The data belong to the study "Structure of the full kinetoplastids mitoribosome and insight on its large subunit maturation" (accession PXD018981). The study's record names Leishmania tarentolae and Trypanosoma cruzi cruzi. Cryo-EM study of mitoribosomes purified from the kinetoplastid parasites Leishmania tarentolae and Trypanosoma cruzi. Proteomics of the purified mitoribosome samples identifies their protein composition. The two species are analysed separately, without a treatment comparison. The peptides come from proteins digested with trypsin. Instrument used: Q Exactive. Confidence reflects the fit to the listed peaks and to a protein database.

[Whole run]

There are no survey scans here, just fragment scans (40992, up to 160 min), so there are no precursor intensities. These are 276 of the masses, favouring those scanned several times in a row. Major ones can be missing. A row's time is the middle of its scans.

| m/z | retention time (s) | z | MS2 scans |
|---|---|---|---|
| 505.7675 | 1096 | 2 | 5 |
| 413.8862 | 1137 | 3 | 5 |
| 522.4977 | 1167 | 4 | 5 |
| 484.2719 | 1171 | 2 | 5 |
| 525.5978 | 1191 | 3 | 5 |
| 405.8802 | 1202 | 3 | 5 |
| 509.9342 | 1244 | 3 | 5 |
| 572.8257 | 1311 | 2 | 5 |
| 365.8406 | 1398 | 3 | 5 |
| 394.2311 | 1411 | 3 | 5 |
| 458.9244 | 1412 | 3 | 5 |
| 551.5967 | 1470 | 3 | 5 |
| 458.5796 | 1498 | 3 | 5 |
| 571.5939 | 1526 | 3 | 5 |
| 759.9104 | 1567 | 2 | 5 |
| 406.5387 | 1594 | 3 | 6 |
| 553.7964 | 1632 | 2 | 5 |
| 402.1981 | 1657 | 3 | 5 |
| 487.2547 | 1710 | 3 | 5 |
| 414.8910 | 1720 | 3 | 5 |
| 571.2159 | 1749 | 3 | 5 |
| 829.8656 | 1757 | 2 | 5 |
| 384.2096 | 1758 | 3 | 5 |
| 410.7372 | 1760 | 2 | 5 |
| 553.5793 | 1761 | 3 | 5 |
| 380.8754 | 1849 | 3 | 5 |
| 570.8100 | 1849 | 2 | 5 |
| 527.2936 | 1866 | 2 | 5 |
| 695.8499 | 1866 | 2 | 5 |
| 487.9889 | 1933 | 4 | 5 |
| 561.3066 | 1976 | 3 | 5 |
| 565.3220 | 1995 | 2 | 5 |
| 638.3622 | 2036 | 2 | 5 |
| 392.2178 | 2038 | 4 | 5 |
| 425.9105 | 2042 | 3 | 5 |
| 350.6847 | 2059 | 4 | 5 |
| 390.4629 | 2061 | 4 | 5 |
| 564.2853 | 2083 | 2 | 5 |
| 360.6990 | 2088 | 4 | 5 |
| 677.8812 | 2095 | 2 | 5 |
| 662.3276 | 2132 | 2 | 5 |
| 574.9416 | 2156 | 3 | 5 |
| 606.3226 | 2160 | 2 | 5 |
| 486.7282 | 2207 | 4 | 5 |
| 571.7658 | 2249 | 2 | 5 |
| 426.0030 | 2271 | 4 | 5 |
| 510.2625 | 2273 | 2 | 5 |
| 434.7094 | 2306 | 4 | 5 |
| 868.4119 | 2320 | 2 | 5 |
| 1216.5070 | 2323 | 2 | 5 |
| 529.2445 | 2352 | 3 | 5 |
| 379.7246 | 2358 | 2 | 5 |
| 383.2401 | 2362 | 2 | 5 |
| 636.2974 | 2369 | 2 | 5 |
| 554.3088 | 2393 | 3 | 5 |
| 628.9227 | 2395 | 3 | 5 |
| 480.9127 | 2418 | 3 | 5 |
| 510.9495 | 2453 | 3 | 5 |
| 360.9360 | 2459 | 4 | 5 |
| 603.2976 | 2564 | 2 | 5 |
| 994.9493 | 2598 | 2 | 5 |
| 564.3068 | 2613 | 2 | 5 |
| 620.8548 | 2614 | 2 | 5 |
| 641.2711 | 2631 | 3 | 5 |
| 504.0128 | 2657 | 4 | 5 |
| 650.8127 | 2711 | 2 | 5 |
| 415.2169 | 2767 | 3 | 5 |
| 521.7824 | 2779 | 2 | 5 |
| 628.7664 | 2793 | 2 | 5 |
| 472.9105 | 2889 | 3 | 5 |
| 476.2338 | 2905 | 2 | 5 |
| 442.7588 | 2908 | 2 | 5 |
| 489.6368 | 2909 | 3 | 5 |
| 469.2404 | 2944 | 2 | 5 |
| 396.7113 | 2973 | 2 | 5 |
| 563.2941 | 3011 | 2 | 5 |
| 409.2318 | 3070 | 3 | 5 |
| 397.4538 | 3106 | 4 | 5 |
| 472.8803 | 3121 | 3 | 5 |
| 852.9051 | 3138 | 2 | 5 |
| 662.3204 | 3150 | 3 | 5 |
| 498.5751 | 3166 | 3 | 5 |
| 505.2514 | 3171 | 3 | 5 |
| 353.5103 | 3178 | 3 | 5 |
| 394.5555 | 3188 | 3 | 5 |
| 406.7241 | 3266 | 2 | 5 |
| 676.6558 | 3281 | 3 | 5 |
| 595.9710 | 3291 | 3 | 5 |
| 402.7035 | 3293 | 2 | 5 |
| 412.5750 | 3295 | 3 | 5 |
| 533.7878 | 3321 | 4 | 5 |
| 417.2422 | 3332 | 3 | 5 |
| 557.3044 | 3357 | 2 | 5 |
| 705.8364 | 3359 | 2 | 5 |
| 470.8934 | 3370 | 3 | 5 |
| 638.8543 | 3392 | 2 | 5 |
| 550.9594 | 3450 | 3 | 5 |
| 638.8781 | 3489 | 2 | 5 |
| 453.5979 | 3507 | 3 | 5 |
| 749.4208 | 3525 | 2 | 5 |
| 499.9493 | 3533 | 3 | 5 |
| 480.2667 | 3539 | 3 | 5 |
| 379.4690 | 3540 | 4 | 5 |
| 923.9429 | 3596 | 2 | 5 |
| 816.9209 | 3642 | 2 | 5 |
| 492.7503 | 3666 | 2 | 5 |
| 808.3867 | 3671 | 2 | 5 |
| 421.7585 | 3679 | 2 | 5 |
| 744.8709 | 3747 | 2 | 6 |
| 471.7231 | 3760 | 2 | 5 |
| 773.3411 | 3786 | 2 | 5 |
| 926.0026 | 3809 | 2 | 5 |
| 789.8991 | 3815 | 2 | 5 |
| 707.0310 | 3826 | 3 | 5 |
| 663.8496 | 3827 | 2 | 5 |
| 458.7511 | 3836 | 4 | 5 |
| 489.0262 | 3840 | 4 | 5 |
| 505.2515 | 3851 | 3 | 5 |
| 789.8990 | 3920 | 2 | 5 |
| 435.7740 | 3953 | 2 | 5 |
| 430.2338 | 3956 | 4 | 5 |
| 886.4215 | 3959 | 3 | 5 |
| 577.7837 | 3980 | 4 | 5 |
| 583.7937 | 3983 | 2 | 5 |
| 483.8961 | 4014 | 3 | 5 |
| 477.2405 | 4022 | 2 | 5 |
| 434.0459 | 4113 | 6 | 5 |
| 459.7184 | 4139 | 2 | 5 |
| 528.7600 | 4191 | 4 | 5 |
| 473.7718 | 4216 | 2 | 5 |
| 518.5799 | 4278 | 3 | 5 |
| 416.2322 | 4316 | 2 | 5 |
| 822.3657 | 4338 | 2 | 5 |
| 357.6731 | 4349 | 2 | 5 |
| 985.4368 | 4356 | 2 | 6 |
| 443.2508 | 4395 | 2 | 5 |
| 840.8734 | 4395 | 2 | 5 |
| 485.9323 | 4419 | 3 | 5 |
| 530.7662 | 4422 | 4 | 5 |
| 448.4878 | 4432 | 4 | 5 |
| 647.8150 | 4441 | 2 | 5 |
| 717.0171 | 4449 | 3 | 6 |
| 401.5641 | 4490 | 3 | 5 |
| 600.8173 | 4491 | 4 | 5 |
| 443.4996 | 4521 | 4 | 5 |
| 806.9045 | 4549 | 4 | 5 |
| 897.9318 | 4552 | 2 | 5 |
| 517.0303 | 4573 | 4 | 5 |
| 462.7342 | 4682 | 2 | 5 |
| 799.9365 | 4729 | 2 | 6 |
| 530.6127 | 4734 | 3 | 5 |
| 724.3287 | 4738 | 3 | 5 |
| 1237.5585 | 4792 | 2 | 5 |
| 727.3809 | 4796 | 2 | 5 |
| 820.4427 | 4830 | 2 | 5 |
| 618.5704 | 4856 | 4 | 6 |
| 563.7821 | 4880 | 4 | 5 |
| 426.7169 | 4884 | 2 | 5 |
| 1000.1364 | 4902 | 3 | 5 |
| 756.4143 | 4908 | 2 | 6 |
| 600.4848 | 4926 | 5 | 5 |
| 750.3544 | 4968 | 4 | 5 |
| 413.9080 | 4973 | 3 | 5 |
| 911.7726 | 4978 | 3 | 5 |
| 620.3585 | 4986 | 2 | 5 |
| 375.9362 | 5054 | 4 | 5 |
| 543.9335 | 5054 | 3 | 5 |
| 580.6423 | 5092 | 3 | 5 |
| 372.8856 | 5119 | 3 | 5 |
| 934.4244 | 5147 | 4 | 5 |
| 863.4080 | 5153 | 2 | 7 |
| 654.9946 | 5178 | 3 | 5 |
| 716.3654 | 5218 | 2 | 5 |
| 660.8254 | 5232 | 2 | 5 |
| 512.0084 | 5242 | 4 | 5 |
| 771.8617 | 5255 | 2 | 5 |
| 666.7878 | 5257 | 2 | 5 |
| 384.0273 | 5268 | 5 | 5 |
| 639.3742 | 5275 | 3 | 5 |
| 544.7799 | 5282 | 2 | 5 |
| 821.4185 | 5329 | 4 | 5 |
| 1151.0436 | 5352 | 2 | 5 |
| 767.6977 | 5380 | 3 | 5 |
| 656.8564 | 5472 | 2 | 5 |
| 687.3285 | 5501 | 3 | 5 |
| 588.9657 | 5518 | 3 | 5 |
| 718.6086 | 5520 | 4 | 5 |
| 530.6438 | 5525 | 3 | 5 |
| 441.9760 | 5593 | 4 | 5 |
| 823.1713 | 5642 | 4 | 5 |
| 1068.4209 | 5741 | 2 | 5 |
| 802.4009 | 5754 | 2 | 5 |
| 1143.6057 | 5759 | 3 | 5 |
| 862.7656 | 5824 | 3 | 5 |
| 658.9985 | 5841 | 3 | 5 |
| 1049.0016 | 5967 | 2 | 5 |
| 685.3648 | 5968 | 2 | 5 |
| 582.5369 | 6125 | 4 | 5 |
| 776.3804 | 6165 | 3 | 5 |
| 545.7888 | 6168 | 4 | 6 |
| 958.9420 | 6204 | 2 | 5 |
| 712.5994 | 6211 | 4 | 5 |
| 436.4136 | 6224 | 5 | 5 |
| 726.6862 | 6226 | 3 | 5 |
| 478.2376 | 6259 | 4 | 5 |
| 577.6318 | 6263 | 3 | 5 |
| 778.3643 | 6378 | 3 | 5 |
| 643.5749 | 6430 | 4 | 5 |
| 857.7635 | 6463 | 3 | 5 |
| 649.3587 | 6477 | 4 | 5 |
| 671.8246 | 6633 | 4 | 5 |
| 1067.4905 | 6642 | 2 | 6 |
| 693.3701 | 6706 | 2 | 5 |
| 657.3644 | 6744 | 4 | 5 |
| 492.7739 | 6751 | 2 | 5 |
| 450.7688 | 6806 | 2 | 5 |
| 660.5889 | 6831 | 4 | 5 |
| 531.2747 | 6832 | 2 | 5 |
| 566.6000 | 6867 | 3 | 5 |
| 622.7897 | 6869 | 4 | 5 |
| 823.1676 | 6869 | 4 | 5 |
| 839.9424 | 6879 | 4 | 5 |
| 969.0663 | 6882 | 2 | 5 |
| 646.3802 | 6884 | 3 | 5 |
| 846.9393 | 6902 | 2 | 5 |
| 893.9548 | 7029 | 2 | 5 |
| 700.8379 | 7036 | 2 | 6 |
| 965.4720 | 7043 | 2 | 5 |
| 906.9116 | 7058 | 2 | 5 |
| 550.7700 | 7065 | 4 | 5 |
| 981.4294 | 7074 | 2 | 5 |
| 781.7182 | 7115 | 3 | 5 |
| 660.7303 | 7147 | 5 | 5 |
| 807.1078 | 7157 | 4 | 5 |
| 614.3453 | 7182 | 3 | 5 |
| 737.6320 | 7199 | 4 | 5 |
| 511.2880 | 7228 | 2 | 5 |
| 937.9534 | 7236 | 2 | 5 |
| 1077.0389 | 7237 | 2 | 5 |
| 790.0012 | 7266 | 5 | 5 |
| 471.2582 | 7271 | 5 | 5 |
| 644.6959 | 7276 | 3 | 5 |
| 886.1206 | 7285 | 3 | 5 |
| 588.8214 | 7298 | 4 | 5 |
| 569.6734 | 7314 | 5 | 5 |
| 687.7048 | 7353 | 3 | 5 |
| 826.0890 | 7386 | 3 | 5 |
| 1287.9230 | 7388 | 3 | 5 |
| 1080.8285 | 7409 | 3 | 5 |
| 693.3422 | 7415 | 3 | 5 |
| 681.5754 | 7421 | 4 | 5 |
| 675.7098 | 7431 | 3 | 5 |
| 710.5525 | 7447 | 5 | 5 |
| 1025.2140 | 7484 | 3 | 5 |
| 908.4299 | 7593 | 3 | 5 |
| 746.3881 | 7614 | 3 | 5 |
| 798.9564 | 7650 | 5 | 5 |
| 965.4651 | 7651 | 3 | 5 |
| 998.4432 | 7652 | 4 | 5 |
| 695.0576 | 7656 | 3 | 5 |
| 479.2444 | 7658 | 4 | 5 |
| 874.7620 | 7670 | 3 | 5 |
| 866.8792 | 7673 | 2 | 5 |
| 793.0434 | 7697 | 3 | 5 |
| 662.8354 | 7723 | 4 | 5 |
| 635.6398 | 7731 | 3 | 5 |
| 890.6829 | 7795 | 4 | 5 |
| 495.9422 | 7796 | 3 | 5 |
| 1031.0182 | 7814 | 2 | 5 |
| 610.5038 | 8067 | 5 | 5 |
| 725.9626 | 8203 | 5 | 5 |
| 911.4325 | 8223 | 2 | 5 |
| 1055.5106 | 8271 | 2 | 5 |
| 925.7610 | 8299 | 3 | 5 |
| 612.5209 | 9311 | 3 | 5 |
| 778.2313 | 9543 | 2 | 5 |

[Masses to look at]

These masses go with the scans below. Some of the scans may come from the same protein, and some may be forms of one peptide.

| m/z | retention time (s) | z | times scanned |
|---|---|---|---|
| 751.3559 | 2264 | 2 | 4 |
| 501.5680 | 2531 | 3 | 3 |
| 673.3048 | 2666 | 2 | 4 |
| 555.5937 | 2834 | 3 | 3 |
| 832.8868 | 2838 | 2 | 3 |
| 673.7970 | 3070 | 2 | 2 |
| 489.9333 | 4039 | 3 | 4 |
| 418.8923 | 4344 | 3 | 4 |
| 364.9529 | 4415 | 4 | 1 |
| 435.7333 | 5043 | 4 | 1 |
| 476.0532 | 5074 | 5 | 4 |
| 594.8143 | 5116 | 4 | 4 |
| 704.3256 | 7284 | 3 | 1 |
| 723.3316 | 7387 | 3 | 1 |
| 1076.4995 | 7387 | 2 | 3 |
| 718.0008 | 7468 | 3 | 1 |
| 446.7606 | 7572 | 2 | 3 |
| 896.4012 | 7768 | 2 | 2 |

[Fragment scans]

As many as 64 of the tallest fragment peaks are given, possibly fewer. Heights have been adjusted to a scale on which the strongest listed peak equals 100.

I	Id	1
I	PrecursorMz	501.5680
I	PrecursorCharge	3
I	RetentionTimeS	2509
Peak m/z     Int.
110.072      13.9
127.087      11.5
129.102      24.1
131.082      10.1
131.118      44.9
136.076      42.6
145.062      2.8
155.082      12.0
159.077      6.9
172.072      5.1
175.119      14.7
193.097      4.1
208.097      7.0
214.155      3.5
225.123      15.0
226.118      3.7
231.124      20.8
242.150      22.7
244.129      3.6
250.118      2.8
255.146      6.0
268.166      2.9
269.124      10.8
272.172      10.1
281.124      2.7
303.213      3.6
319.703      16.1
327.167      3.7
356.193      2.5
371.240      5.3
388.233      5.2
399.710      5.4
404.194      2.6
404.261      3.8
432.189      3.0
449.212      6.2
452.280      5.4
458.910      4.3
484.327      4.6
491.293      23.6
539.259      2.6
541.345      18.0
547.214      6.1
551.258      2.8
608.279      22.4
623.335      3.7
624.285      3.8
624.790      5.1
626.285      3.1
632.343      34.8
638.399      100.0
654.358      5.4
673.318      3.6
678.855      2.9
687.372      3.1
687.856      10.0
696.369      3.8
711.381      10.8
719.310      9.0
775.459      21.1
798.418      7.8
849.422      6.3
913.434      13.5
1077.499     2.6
Top candidate: TGPGNYN(+0.98)SGYSTKR, 95%
Fragment annotation:
131.08  a2
136.08  imm. Y
159.08  b2
175.12  y1
269.12  internal PGN
303.21  y2
356.19  y6++
399.71  y7++
404.26  y3
432.19  internal PGNY
491.29  y4
547.21  internal PGNYN(+0.98)
624.29  y11++
624.79  y11++ iso1
654.36  y5
711.38  y6
798.42  y7
913.43  y8

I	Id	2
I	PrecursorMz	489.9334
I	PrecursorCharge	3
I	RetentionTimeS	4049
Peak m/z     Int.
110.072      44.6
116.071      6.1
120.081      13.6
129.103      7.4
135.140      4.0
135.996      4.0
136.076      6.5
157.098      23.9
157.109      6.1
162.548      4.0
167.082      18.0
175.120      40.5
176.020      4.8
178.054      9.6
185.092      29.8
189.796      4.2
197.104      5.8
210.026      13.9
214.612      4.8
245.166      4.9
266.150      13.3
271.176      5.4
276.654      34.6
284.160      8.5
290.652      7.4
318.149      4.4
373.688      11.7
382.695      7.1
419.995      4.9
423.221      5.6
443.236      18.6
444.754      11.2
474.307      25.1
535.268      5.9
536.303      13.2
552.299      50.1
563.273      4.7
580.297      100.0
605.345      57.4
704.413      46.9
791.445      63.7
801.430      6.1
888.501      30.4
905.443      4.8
Top candidate: GRATGHPSVMSVLR, 99%
Fragment annotation:
110.07  imm. H
157.10  internal PS-CO
157.11  y1-H2O
167.08  internal PS-H2O
175.12  y1
185.09  internal PS
197.10  b2-NH3
266.15  internal PSV-H2O
271.18  y2-NH3
284.16  internal PSV
290.65  b6++
318.15  internal SVM
373.69  b8-H2O++
382.70  b8++
423.22  b9-H2O++
443.24  b5
444.75  y8++
474.31  y4
552.30  a6
563.27  b6-NH3
580.30  b6
605.35  y5
704.41  y6
791.45  y7
888.50  y8

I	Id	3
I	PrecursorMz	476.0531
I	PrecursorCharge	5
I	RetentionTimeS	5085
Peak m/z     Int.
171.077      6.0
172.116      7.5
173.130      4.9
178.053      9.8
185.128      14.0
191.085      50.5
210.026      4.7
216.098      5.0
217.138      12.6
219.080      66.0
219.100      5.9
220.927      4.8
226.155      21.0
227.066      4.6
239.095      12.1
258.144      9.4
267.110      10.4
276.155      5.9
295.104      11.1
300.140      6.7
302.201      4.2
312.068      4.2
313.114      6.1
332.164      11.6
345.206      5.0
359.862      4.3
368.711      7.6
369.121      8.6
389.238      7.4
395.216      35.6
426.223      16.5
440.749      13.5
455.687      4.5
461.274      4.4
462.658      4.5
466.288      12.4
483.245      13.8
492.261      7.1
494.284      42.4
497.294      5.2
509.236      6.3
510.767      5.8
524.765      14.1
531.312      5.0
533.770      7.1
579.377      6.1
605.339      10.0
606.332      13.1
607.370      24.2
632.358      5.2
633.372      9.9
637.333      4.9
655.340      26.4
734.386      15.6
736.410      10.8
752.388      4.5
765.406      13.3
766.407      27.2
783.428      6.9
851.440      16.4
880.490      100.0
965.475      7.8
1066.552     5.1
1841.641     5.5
Top candidate: RTHVLEDNTVSMIPKHELEK, 99%
Fragment annotation:
191.09  internal SM-CO
216.10  internal NT
219.08  internal SM
226.16  internal PK
258.14  y2-H2O
267.11  internal HE
276.16  y2
332.16  internal SMI
368.71  b6++
389.24  y3
395.22  b3
426.22  b7++
440.75  y7++
466.29  a4
483.25  b8++
492.26  internal PKHE
494.28  b4
497.29  y8++
509.24  internal HELE
524.77  b9-H2O++
533.77  b9++
579.38  a5
605.34  internal PKHEL
606.33  y10++
607.37  b5
637.33  y5-H2O
655.34  y5
734.39  internal PKHELE
736.41  b6
766.41  y6-NH3
783.43  y6
851.44  b7
880.49  y7
965.48  b8

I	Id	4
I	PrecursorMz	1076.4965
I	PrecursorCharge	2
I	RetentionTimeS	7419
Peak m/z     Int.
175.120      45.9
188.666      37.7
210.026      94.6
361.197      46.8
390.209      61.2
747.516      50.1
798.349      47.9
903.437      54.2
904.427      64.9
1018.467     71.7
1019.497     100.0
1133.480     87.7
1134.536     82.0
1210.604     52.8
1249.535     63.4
Top candidate: FGRENLADDDMAQLWGTGR, 90%
Fragment annotation:
175.12  y1
361.20  b3
390.21  y4
903.44  b8
1018.47  b9
1019.50  y9
1133.48  b10
1134.54  y10

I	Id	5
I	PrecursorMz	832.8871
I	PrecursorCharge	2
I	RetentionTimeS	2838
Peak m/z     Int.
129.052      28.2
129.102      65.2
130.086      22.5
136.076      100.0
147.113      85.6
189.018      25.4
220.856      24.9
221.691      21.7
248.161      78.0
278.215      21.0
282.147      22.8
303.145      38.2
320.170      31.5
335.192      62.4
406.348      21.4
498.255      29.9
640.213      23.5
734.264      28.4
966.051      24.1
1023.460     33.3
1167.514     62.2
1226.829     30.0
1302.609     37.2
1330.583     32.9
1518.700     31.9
Top candidate: YRTGPGNYNSGYSTK, 90%
Fragment annotation:
129.10  y1-H2O
130.09  y1-NH3
136.08  imm. Y
147.11  y1
248.16  y2
303.15  b2-NH3
320.17  b2
335.19  y3
498.26  y4
1023.46  b9
1167.51  b11
1330.58  b12

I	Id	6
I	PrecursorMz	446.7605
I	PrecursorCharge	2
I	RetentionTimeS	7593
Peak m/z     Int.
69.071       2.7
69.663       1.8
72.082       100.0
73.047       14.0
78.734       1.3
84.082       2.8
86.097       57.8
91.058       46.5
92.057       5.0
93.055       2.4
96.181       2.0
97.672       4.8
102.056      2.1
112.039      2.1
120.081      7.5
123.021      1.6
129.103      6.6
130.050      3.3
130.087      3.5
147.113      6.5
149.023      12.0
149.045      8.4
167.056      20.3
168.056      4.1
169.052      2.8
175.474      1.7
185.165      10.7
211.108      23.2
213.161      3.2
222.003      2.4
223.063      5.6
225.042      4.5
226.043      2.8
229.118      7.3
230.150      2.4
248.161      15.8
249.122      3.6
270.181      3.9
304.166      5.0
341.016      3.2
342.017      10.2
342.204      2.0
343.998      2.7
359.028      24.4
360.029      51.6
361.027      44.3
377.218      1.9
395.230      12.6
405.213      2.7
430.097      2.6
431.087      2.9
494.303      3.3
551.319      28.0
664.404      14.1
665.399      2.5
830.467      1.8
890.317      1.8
Top candidate: (+42.01)-SVIGVFTK, 99%
Fragment annotation:
72.08  imm. V
84.08  imm. K-NH3
86.10  imm. L/I
102.06  a1
120.08  imm. F
129.10  y1-H2O
130.05  b1
130.09  y1-NH3
147.11  y1
185.17  internal VI-CO
211.11  b2-H2O
213.16  internal VI
229.12  b2
230.15  y2-H2O
248.16  y2
249.12  internal FT
270.18  internal VIG
304.17  internal GVF
342.20  b3
377.22  y3-H2O
395.23  y3
405.21  internal GVFT
494.30  y4
551.32  y5
664.40  y6

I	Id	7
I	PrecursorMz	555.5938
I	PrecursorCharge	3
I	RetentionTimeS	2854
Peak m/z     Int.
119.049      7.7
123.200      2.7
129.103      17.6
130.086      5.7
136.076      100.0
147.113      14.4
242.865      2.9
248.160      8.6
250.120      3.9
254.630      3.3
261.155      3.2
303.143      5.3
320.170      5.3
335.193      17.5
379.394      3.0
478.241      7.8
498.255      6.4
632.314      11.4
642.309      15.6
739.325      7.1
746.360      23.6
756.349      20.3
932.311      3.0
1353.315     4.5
Same neutral mass as scan 5, at another charge and at about the same time. Recurring here: scan 5's b2, y1, y2, y3 and y4.
Top candidate: YRTGPGNYNSGYSTK, 99%
Fragment annotation:
129.10  y1-H2O
130.09  y1-NH3
136.08  imm. Y
147.11  y1
248.16  y2
303.14  b2-NH3
320.17  b2
335.19  y3
478.24  b4
498.26  y4
632.31  b6
642.31  y6
739.33  y7-NH3
746.36  b7
756.35  y7

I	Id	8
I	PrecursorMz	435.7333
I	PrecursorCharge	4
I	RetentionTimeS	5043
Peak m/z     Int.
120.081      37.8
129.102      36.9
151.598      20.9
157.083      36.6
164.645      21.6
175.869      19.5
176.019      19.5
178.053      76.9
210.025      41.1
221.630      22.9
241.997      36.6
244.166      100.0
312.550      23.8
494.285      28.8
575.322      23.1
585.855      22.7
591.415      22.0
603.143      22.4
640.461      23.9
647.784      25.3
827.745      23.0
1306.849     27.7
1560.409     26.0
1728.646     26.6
Top candidate: RTHVLEDNTVSMIPK, 60%
Fragment annotation:
129.10  y1-H2O
244.17  y2
494.29  b4
575.32  y5

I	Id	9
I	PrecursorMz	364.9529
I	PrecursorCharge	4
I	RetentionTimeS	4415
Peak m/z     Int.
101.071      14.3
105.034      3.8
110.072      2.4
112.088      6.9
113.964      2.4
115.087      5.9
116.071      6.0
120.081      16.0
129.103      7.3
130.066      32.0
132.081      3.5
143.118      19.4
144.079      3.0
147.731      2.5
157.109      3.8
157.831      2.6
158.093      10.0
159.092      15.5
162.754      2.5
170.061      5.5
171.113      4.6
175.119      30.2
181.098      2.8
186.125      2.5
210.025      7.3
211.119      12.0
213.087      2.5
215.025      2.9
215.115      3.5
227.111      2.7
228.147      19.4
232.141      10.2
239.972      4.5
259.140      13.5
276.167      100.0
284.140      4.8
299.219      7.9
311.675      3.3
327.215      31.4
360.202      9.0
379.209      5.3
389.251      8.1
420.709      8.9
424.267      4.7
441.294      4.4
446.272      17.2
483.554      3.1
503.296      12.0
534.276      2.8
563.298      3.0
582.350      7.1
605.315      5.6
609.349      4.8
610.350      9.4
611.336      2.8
Top candidate: ARVPWQPSRFGR, 99%
Fragment annotation:
101.07  imm. Q
112.09  imm. R-NH3
120.08  imm. F
157.11  y1-H2O
158.09  y1-NH3
159.09  imm. W
175.12  y1
211.12  b2-NH3
215.12  y2-NH3
228.15  b2
232.14  y2
299.22  a3
311.68  y5++
327.22  b3
360.20  y6++
379.21  y3
424.27  b4
582.35  a5
605.32  y5-NH3
610.35  b5

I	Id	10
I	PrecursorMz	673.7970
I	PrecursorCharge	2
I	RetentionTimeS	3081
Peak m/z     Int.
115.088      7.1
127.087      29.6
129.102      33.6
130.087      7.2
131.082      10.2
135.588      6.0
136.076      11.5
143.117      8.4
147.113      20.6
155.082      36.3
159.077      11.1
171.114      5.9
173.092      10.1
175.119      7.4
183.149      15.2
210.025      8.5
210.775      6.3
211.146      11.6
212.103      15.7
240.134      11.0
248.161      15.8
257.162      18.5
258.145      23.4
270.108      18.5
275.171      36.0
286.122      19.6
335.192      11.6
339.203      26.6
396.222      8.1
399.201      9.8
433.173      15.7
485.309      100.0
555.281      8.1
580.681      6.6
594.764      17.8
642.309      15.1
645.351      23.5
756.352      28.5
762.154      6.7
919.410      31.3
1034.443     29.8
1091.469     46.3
Compared with scan 1, the neutral mass is about 156.10 Da lighter. The peaks in common include scan 1's b2. Shifted by that mass: scan 1's y2 to 147.11 (y1 here), y3 to 248.16 (y2 here), y4 to 335.19 (y3 here), y6 to 555.28 (y5 here), y7 to 642.31 (y6 here).
Top candidate: TGPGN(+0.98)YNSGYSTK, 99%
Fragment annotation:
129.10  y1-H2O
130.09  y1-NH3
131.08  a2
136.08  imm. Y
147.11  y1
159.08  b2
212.10  internal GPG
248.16  y2
270.11  internal PGN(+0.98)
335.19  y3
433.17  internal PGN(+0.98)Y
555.28  y5
594.76  y11++
642.31  y6
756.35  y7
919.41  y8
1034.44  y9
1091.47  y10

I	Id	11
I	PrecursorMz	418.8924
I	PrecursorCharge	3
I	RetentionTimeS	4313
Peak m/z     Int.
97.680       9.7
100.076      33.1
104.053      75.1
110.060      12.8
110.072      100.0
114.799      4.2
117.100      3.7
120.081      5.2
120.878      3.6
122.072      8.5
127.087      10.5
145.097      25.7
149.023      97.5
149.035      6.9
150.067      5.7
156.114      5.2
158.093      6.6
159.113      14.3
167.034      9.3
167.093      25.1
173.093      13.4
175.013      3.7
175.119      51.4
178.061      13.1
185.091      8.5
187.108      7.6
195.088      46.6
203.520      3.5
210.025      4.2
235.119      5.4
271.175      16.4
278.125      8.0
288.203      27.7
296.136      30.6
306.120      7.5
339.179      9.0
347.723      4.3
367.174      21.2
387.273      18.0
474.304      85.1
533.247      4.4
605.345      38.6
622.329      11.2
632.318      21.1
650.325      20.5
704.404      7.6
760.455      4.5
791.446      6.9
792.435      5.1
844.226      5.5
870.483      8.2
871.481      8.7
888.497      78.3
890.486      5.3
Relative to scan 2, the neutral mass is about 213.12 Da lighter. Shared peaks include scan 2's y1, y4, y5, y6, y7 and y8. Shifted by that mass: scan 2's b6 to 367.17 (b4 here).
Top candidate: ATGHPSVMSVLR, 99%
Fragment annotation:
104.05  imm. M
110.07  imm. H
145.10  a2
158.09  y1-NH3
159.11  internal SV-CO
167.09  internal GH-CO
173.09  b2
175.12  y1
185.09  internal PS
187.11  internal SV
195.09  internal GH
235.12  internal HP
271.18  y2-NH3
278.13  internal TGH-H2O
288.20  y2
296.14  internal TGH
339.18  a4
367.17  b4
387.27  y3
474.30  y4
533.25  b6-H2O
605.35  y5
622.33  a7
632.32  b7-H2O
650.33  b7
704.40  y6
791.45  y7
870.48  y8-H2O
871.48  y8-NH3
888.50  y8

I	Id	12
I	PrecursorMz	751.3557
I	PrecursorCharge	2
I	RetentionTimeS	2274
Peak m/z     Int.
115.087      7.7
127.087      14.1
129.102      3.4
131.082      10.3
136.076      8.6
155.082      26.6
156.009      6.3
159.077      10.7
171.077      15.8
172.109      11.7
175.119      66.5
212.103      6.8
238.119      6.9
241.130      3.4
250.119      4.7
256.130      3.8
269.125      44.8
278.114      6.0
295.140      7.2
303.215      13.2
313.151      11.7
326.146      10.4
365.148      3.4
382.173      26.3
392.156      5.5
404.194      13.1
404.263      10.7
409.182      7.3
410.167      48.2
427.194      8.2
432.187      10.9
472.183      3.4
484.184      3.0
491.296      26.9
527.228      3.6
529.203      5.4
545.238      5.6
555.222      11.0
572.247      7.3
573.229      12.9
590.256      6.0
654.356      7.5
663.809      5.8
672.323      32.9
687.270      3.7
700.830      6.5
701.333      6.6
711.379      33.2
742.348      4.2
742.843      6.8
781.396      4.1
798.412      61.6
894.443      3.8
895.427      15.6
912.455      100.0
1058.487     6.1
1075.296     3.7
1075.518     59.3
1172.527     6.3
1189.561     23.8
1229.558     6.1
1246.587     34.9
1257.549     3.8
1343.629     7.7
Relative to scan 1, this peptide measures about 0.99 Da lighter. Recurring here: that scan's b2, y1, y2, y3, y4, y5, y6 and y7. Shifted by that mass: scan 1's y8 to 912.46.
Top candidate: TGPGNYNSGYSTKR, 99%
Fragment annotation:
127.09  internal GP-CO
131.08  a2
136.08  imm. Y
155.08  internal GP
159.08  b2
175.12  y1
212.10  internal GPG
238.12  b3-H2O
250.12  internal NY-CO
256.13  b3
269.13  internal PGN
278.11  internal NY
295.14  b4-H2O
303.22  y2
313.15  b4
326.15  internal GPGN
365.15  internal YNS
392.16  internal NYN
404.26  y3
409.18  b5-H2O
410.17  b5-NH3
427.19  b5
432.19  internal PGNY
491.30  y4
572.25  b6-H2O
573.23  b6-NH3
590.26  b6
654.36  y5
663.81  y12-NH3++
672.32  y12++
687.27  b7-NH3
700.83  y13++
701.33  y13++ iso1
711.38  y6
742.35  prec-H2O++
742.84  prec-NH3++
781.40  y7-NH3
798.41  y7
894.44  y8-H2O
895.43  y8-NH3
912.46  y8
1058.49  y9-NH3
1075.52  y9
1172.53  y10-NH3
1189.56  y10
1229.56  y11-NH3
1246.59  y11
1343.63  y12

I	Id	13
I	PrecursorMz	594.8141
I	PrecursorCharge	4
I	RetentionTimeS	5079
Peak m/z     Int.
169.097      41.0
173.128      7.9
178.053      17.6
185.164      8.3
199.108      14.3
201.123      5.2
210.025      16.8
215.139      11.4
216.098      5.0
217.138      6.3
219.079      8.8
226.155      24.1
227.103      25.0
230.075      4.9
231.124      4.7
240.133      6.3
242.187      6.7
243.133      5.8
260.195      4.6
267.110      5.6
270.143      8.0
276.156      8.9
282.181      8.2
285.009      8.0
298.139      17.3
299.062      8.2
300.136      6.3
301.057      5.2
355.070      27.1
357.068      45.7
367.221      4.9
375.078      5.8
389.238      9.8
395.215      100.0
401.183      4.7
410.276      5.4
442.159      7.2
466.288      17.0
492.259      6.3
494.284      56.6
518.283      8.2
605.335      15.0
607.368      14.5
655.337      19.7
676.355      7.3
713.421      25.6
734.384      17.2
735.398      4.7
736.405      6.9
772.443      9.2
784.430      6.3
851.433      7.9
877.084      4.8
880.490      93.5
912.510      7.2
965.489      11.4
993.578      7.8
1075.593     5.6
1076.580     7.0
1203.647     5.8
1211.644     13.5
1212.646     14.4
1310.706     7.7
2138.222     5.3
Same neutral mass as scan 3, at another charge and at about the same time. Shared peaks include that scan's b5, b6, b7, b8, y2, y3, y5 and y7.
Top candidate: RTHVLEDNTVSMIPKHELEK, 99%
Fragment annotation:
173.13  internal TV-CO
201.12  internal TV
215.14  internal LE-CO
216.10  internal NT
219.08  internal SM
226.16  internal PK
230.08  internal DN
243.13  internal LE
267.11  internal HE
276.16  y2
367.22  a3
389.24  y3
395.22  b3
466.29  a4
492.26  internal PKHE
494.28  b4
518.28  y4
607.37  b5
655.34  y5
734.38  internal PKHELE
736.41  b6
851.43  b7
880.49  y7
965.49  b8
993.58  y8
1211.64  y10
1212.65  y10 iso1
1310.71  y11

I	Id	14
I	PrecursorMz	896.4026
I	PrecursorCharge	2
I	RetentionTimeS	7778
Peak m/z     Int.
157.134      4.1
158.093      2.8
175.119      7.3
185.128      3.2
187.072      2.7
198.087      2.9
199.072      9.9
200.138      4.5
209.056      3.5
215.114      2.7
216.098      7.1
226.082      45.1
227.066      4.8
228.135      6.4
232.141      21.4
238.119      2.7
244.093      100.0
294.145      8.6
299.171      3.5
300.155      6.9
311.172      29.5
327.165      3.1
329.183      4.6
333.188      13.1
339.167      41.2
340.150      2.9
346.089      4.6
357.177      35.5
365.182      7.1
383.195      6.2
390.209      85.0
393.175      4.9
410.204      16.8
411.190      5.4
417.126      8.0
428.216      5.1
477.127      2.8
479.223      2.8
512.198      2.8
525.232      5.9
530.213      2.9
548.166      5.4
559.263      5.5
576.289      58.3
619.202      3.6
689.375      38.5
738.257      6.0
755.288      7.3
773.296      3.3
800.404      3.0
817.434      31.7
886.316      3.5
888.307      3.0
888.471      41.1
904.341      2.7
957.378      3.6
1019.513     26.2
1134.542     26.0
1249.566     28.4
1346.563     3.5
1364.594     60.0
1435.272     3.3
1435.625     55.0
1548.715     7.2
Against scan 4, the neutral mass is about 360.19 Da lighter. The peaks in common include scan 4's y1, y4, y9 and y10. Shifted by that mass: scan 4's b10 to 773.30 (b7 here).
Top candidate: ENLADDDMAQLWGTGR, 99%
Fragment annotation:
157.13  internal LA-CO
158.09  y1-NH3
175.12  y1
185.13  internal LA
187.07  internal AD
200.14  internal NL-CO
215.11  y2-NH3
216.10  a2
226.08  b2-H2O
227.07  b2-NH3
228.14  internal NL
232.14  y2
244.09  b2
299.17  internal NLA
300.16  internal LAD
329.18  a3
333.19  y3
339.17  b3-H2O
340.15  b3-NH3
346.09  internal DDD
357.18  b3
390.21  y4
410.20  b4-H2O
411.19  b4-NH3
417.13  internal ADDD
428.22  b4
477.13  internal DDDM
525.23  b5-H2O
559.26  y5-NH3
576.29  y5
689.38  y6
755.29  b7-H2O
773.30  b7
800.40  y7-NH3
817.43  y7
888.47  y8
904.34  b8
1019.51  y9
1134.54  y10
1249.57  y11
1364.59  y12
1435.63  y13
1548.72  y14

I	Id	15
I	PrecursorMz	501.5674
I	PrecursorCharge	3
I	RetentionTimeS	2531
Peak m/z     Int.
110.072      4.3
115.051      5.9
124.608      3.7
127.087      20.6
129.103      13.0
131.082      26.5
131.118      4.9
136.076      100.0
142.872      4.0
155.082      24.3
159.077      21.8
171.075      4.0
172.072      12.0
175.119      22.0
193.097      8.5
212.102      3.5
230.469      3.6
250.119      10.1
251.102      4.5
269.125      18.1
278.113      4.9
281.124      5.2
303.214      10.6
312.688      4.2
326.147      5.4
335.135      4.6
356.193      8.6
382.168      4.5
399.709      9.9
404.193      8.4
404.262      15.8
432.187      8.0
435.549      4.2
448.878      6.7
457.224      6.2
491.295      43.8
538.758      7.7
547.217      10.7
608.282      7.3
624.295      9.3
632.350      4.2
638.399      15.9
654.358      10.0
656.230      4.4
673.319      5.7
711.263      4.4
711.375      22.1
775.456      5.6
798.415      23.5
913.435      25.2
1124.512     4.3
Same precursor as scan 1 and at about the same time. Shared peaks include scan 1's y3, y4, y5, y6, y6++, y7, y7++ and y8.
Top candidate: TGPGNYN(+0.98)SGYSTKR, 99%
Fragment annotation:
127.09  internal GP-CO
131.08  a2
136.08  imm. Y
155.08  internal GP
159.08  b2
172.07  internal GN
175.12  y1
212.10  internal GPG
250.12  internal NY-CO
251.10  internal YS
269.13  internal PGN
278.11  internal NY
303.21  y2
326.15  internal GPGN
335.14  internal GNY
356.19  y6++
399.71  y7++
404.26  y3
432.19  internal PGNY
448.88  y12+++
457.22  y8++
491.30  y4
538.76  y9++
547.22  internal PGNYN(+0.98)
654.36  y5
711.38  y6
798.42  y7
913.44  y8

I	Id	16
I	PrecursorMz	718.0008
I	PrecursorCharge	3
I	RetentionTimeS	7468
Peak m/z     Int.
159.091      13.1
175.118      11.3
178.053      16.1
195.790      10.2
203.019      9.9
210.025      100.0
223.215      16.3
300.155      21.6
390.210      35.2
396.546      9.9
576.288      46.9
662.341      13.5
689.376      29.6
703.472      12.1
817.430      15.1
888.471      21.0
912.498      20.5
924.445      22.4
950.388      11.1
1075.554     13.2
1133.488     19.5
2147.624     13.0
The same neutral mass as scan 4, in a different charge state. Recurring here: that scan's b10, y1 and y4.
Top candidate: FGRENLADDDMAQLWGTGR, 90%
Fragment annotation:
159.09  imm. W
175.12  y1
300.16  internal LAD
390.21  y4
576.29  y5
689.38  y6
817.43  y7
888.47  y8
1133.49  b10

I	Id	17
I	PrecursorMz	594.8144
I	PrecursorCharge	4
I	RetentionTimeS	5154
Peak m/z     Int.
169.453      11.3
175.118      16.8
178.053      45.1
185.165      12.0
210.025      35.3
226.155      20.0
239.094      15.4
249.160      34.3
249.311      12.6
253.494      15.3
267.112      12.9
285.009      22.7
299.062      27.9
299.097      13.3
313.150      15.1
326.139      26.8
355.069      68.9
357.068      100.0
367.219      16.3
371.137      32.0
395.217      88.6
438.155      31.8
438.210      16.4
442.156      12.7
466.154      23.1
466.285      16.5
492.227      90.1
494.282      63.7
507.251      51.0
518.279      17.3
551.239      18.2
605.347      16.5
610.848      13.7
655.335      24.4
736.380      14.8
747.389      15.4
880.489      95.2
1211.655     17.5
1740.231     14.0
Same neutral mass as scan 3, at another charge. Recurring here: that scan's b3, b4, y5 and y7.
Top candidate: RTHVLEDNTVSMIPKHELEK, 90%
Fragment annotation:
367.22  a3
395.22  b3
466.29  a4
494.28  b4
518.28  y4
655.34  y5
880.49  y7
1211.66  y10

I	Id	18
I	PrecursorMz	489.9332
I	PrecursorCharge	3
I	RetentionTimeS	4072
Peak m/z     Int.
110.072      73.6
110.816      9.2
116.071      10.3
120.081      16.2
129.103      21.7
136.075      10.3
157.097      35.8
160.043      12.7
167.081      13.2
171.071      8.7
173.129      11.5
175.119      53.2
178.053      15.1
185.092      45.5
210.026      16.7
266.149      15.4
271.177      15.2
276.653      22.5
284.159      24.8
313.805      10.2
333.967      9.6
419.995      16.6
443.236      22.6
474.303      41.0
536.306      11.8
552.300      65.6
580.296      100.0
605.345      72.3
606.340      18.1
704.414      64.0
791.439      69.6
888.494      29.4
The same precursor as scan 2 and at about the same time. Recurring here: that scan's b5, b6, y1, y4, y5, y6, y7 and y8.
Top candidate: GRATGHPSVMSVLR, 99%
Fragment annotation:
110.07  imm. H
157.10  internal PS-CO
167.08  internal PS-H2O
175.12  y1
185.09  internal PS
266.15  internal PSV-H2O
271.18  y2-NH3
284.16  internal PSV
443.24  b5
474.30  y4
552.30  a6
580.30  b6
605.35  y5
704.41  y6
791.44  y7
888.49  y8

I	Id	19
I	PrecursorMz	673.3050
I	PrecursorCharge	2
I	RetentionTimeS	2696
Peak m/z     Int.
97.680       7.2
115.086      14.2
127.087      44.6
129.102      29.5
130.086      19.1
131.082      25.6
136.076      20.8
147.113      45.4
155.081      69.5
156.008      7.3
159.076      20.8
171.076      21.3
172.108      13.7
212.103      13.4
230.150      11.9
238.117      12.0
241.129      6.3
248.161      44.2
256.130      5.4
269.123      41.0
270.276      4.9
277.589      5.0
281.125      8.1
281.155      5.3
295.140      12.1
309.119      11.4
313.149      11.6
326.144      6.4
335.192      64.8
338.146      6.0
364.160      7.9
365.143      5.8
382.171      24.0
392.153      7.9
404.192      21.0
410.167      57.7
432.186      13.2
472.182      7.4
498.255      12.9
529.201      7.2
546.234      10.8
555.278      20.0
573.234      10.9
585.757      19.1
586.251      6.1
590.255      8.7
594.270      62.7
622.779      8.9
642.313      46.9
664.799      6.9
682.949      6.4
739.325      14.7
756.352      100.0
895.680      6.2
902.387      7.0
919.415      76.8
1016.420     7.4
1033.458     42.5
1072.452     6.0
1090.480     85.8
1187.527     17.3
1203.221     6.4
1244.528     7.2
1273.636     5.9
Against scan 10, this peptide measures about 0.98 Da lighter. Shared peaks include scan 10's b2, y1, y2, y3, y5, y6, y7 and y8. Moved by the same mass, divided by the ion's charge: scan 10's y9 to 1033.46, y10 to 1090.48, y11++ to 594.27.
Top candidate: TGPGNYNSGYSTK, 99%
Fragment annotation:
127.09  internal GP-CO
129.10  y1-H2O
130.09  y1-NH3
131.08  a2
136.08  imm. Y
147.11  y1
155.08  internal GP
159.08  b2
212.10  internal GPG
230.15  y2-H2O
238.12  b3-H2O
248.16  y2
256.13  b3
269.12  internal PGN
295.14  b4-H2O
313.15  b4
326.14  internal GPGN
335.19  y3
365.14  internal YNS
410.17  b5-NH3
432.19  internal PGNY
498.26  y4
546.23  internal PGNYN
555.28  y5
573.23  b6-NH3
585.76  y11-NH3++
590.26  b6
594.27  y11++
622.78  y12++
642.31  y6
739.33  y7-NH3
756.35  y7
902.39  y8-NH3
919.42  y8
1033.46  y9
1090.48  y10
1187.53  y11

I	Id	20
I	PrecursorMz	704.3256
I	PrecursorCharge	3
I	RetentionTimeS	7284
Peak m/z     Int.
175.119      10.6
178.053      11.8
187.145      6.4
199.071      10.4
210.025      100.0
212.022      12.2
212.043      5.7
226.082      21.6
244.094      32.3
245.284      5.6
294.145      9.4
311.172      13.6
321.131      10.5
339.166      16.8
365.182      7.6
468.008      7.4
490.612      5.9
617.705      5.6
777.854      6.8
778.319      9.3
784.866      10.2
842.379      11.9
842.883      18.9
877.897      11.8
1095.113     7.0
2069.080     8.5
Top candidate: ENLADDDMAQLWGTGRYR, 90%
Fragment annotation:
175.12  y1
226.08  b2-H2O
244.09  b2
339.17  b3-H2O
784.87  y13++
842.38  y14++
842.88  y14++ iso1
877.90  y15++

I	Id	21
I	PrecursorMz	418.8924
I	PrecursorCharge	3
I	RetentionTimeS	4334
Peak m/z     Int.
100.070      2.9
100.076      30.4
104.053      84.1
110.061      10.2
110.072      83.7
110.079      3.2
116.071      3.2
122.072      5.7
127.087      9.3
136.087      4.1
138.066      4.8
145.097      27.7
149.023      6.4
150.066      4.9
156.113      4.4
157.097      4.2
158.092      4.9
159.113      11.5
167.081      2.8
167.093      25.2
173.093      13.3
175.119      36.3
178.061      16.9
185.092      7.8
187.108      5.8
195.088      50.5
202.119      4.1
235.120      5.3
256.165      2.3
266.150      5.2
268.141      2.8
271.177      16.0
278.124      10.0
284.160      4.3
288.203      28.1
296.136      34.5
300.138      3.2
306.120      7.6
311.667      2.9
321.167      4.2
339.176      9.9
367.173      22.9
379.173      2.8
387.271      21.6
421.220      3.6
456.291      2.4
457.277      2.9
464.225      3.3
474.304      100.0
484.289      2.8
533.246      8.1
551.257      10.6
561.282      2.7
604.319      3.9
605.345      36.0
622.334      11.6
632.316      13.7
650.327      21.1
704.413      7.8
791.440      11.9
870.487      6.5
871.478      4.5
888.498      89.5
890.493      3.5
Same precursor as scan 11 and at about the same time. The peaks in common include that scan's y1, y2, y3, y4, y5, y6, y7 and y8.
Top candidate: ATGHPSVMSVLR, 99%
Fragment annotation:
104.05  imm. M
110.07  imm. H
145.10  a2
157.10  internal PS-CO
158.09  y1-NH3
159.11  internal SV-CO
167.08  internal PS-H2O
167.09  internal GH-CO
173.09  b2
175.12  y1
185.09  internal PS
187.11  internal SV
195.09  internal GH
202.12  a3
235.12  internal HP
266.15  internal PSV-H2O
271.18  y2-NH3
278.12  internal TGH-H2O
284.16  internal PSV
288.20  y2
296.14  internal TGH
339.18  a4
367.17  b4
379.17  internal GHPS
387.27  y3
421.22  internal HPSV
456.29  y4-H2O
457.28  y4-NH3
464.23  b5
474.30  y4
533.25  b6-H2O
551.26  b6
605.35  y5
622.33  a7
632.32  b7-H2O
650.33  b7
704.41  y6
791.44  y7
870.49  y8-H2O
871.48  y8-NH3
888.50  y8

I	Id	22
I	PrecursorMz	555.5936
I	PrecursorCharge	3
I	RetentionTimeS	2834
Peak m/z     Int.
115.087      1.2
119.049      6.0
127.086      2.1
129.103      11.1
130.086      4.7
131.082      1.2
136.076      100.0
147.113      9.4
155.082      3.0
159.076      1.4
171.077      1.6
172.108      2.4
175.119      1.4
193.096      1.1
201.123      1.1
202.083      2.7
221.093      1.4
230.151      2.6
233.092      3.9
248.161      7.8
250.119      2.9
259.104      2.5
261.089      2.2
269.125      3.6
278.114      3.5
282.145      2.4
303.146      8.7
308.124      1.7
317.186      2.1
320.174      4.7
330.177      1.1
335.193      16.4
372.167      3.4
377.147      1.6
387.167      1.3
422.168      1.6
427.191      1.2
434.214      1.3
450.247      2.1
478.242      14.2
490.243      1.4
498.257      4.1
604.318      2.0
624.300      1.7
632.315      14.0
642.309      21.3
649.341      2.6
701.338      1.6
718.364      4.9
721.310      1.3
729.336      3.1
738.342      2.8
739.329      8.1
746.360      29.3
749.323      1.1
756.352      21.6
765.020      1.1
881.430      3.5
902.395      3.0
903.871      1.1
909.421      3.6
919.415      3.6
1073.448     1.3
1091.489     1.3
Same precursor as scan 7 and at about the same time. The peaks in common include scan 7's b6, b7, y1, y2, y3, y4, y6 and y7.
Top candidate: YRTGPGNYNSGYSTK, 99%
Fragment annotation:
127.09  internal GP-CO
129.10  y1-H2O
130.09  y1-NH3
131.08  internal TG-CO
136.08  imm. Y
147.11  y1
155.08  internal GP
159.08  internal TG
193.10  internal GY-CO
202.08  internal NS
221.09  internal GY
230.15  y2-H2O
248.16  y2
250.12  internal NY-CO
259.10  internal NSG
269.13  internal PGN
278.11  internal NY
303.15  b2-NH3
308.12  internal SGY
317.19  y3-H2O
320.17  b2
335.19  y3
422.17  internal YNSG
450.25  a4
478.24  b4
498.26  y4
604.32  a6
624.30  y6-H2O
632.32  b6
642.31  y6
718.36  a7
729.34  b7-NH3
738.34  y7-H2O
739.33  y7-NH3
746.36  b7
756.35  y7
881.43  a8
902.40  y8-NH3
909.42  b8
919.42  y8
1073.45  y10-NH3

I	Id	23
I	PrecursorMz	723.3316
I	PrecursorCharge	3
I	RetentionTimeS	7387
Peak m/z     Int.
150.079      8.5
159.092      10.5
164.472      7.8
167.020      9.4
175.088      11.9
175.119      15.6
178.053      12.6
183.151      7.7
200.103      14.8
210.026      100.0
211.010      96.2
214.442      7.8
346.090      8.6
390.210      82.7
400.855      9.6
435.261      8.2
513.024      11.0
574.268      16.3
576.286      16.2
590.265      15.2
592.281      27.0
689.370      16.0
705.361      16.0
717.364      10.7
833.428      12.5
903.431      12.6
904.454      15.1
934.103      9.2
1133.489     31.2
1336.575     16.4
Compared with scan 16, this peptide measures about 15.99 Da heavier. The peaks in common include scan 16's b10, y1, y4, y5 and y6.
Top candidate: FGRENLADDDM(+15.99)AQLWGTGR, 60% / FGRENLADDDMAQLW(+15.99)GTGR, 30%
Fragment annotation for the leading candidate:
159.09  imm. W
175.12  y1
346.09  internal DDD
390.21  y4
576.29  y5
689.37  y6
717.36  b6
903.43  b8
1133.49  b10

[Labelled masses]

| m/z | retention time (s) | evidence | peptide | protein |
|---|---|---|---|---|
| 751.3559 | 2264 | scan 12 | TGPGNYNSGYSTKR | Uncharacterized protein (A0A640KDV4) |
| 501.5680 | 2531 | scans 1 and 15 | TGPGNYN(+0.98)SGYSTKR | Uncharacterized protein (A0A640KDV4) |
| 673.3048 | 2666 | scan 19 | TGPGNYNSGYSTK | Uncharacterized protein (A0A640KDV4) |
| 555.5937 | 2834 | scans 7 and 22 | YRTGPGNYNSGYSTK | Uncharacterized protein (A0A640KDV4) |
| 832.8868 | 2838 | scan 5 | YRTGPGNYNSGYSTK | Uncharacterized protein (A0A640KDV4) |
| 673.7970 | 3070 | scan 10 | TGPGN(+0.98)YNSGYSTK | Uncharacterized protein (A0A640KDV4) |
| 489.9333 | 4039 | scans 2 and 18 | GRATGHPSVMSVLR | Uncharacterized protein (A0A640KDV4) |
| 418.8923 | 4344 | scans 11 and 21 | ATGHPSVMSVLR | Uncharacterized protein (A0A640KDV4) |
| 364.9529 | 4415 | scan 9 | ARVPWQPSRFGR | Uncharacterized protein (A0A640KDV4) |
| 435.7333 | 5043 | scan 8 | RTHVLEDNTVSMIPK (uncertain) | Uncharacterized protein (A0A640KDV4), if the peptide is right |
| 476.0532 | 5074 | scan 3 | RTHVLEDNTVSMIPKHELEK | Uncharacterized protein (A0A640KDV4) |
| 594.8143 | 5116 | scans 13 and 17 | RTHVLEDNTVSMIPKHELEK | Uncharacterized protein (A0A640KDV4) |
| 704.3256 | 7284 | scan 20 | ENLADDDMAQLWGTGRYR | Uncharacterized protein (A0A640KDV4) |
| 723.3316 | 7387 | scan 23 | FGRENLADDDM(+15.99)AQLWGTGR (site uncertain) | Uncharacterized protein (A0A640KDV4) |
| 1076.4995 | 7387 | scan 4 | FGRENLADDDMAQLWGTGR | Uncharacterized protein (A0A640KDV4) |
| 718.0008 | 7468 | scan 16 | FGRENLADDDMAQLWGTGR | Uncharacterized protein (A0A640KDV4) |
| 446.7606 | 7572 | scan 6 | (+42.01)-SVIGVFTK | Uncharacterized protein (A0A640KDV4) |
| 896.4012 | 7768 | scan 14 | ENLADDDMAQLWGTGR | Uncharacterized protein (A0A640KDV4) |

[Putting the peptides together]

- Scans 1, 2, 3, 4, 5, 6, 7, 9, 10, 11, 12, 13, 14, 15, 16, 17, 18, 19, 20, 21, 22 and 23: 11 peptides of Uncharacterized protein (LtaPh_1507700, A0A640KDV4). These scans cover residues 2-23 and 28-90 of its 655 residues. Scan 8 may belong here too.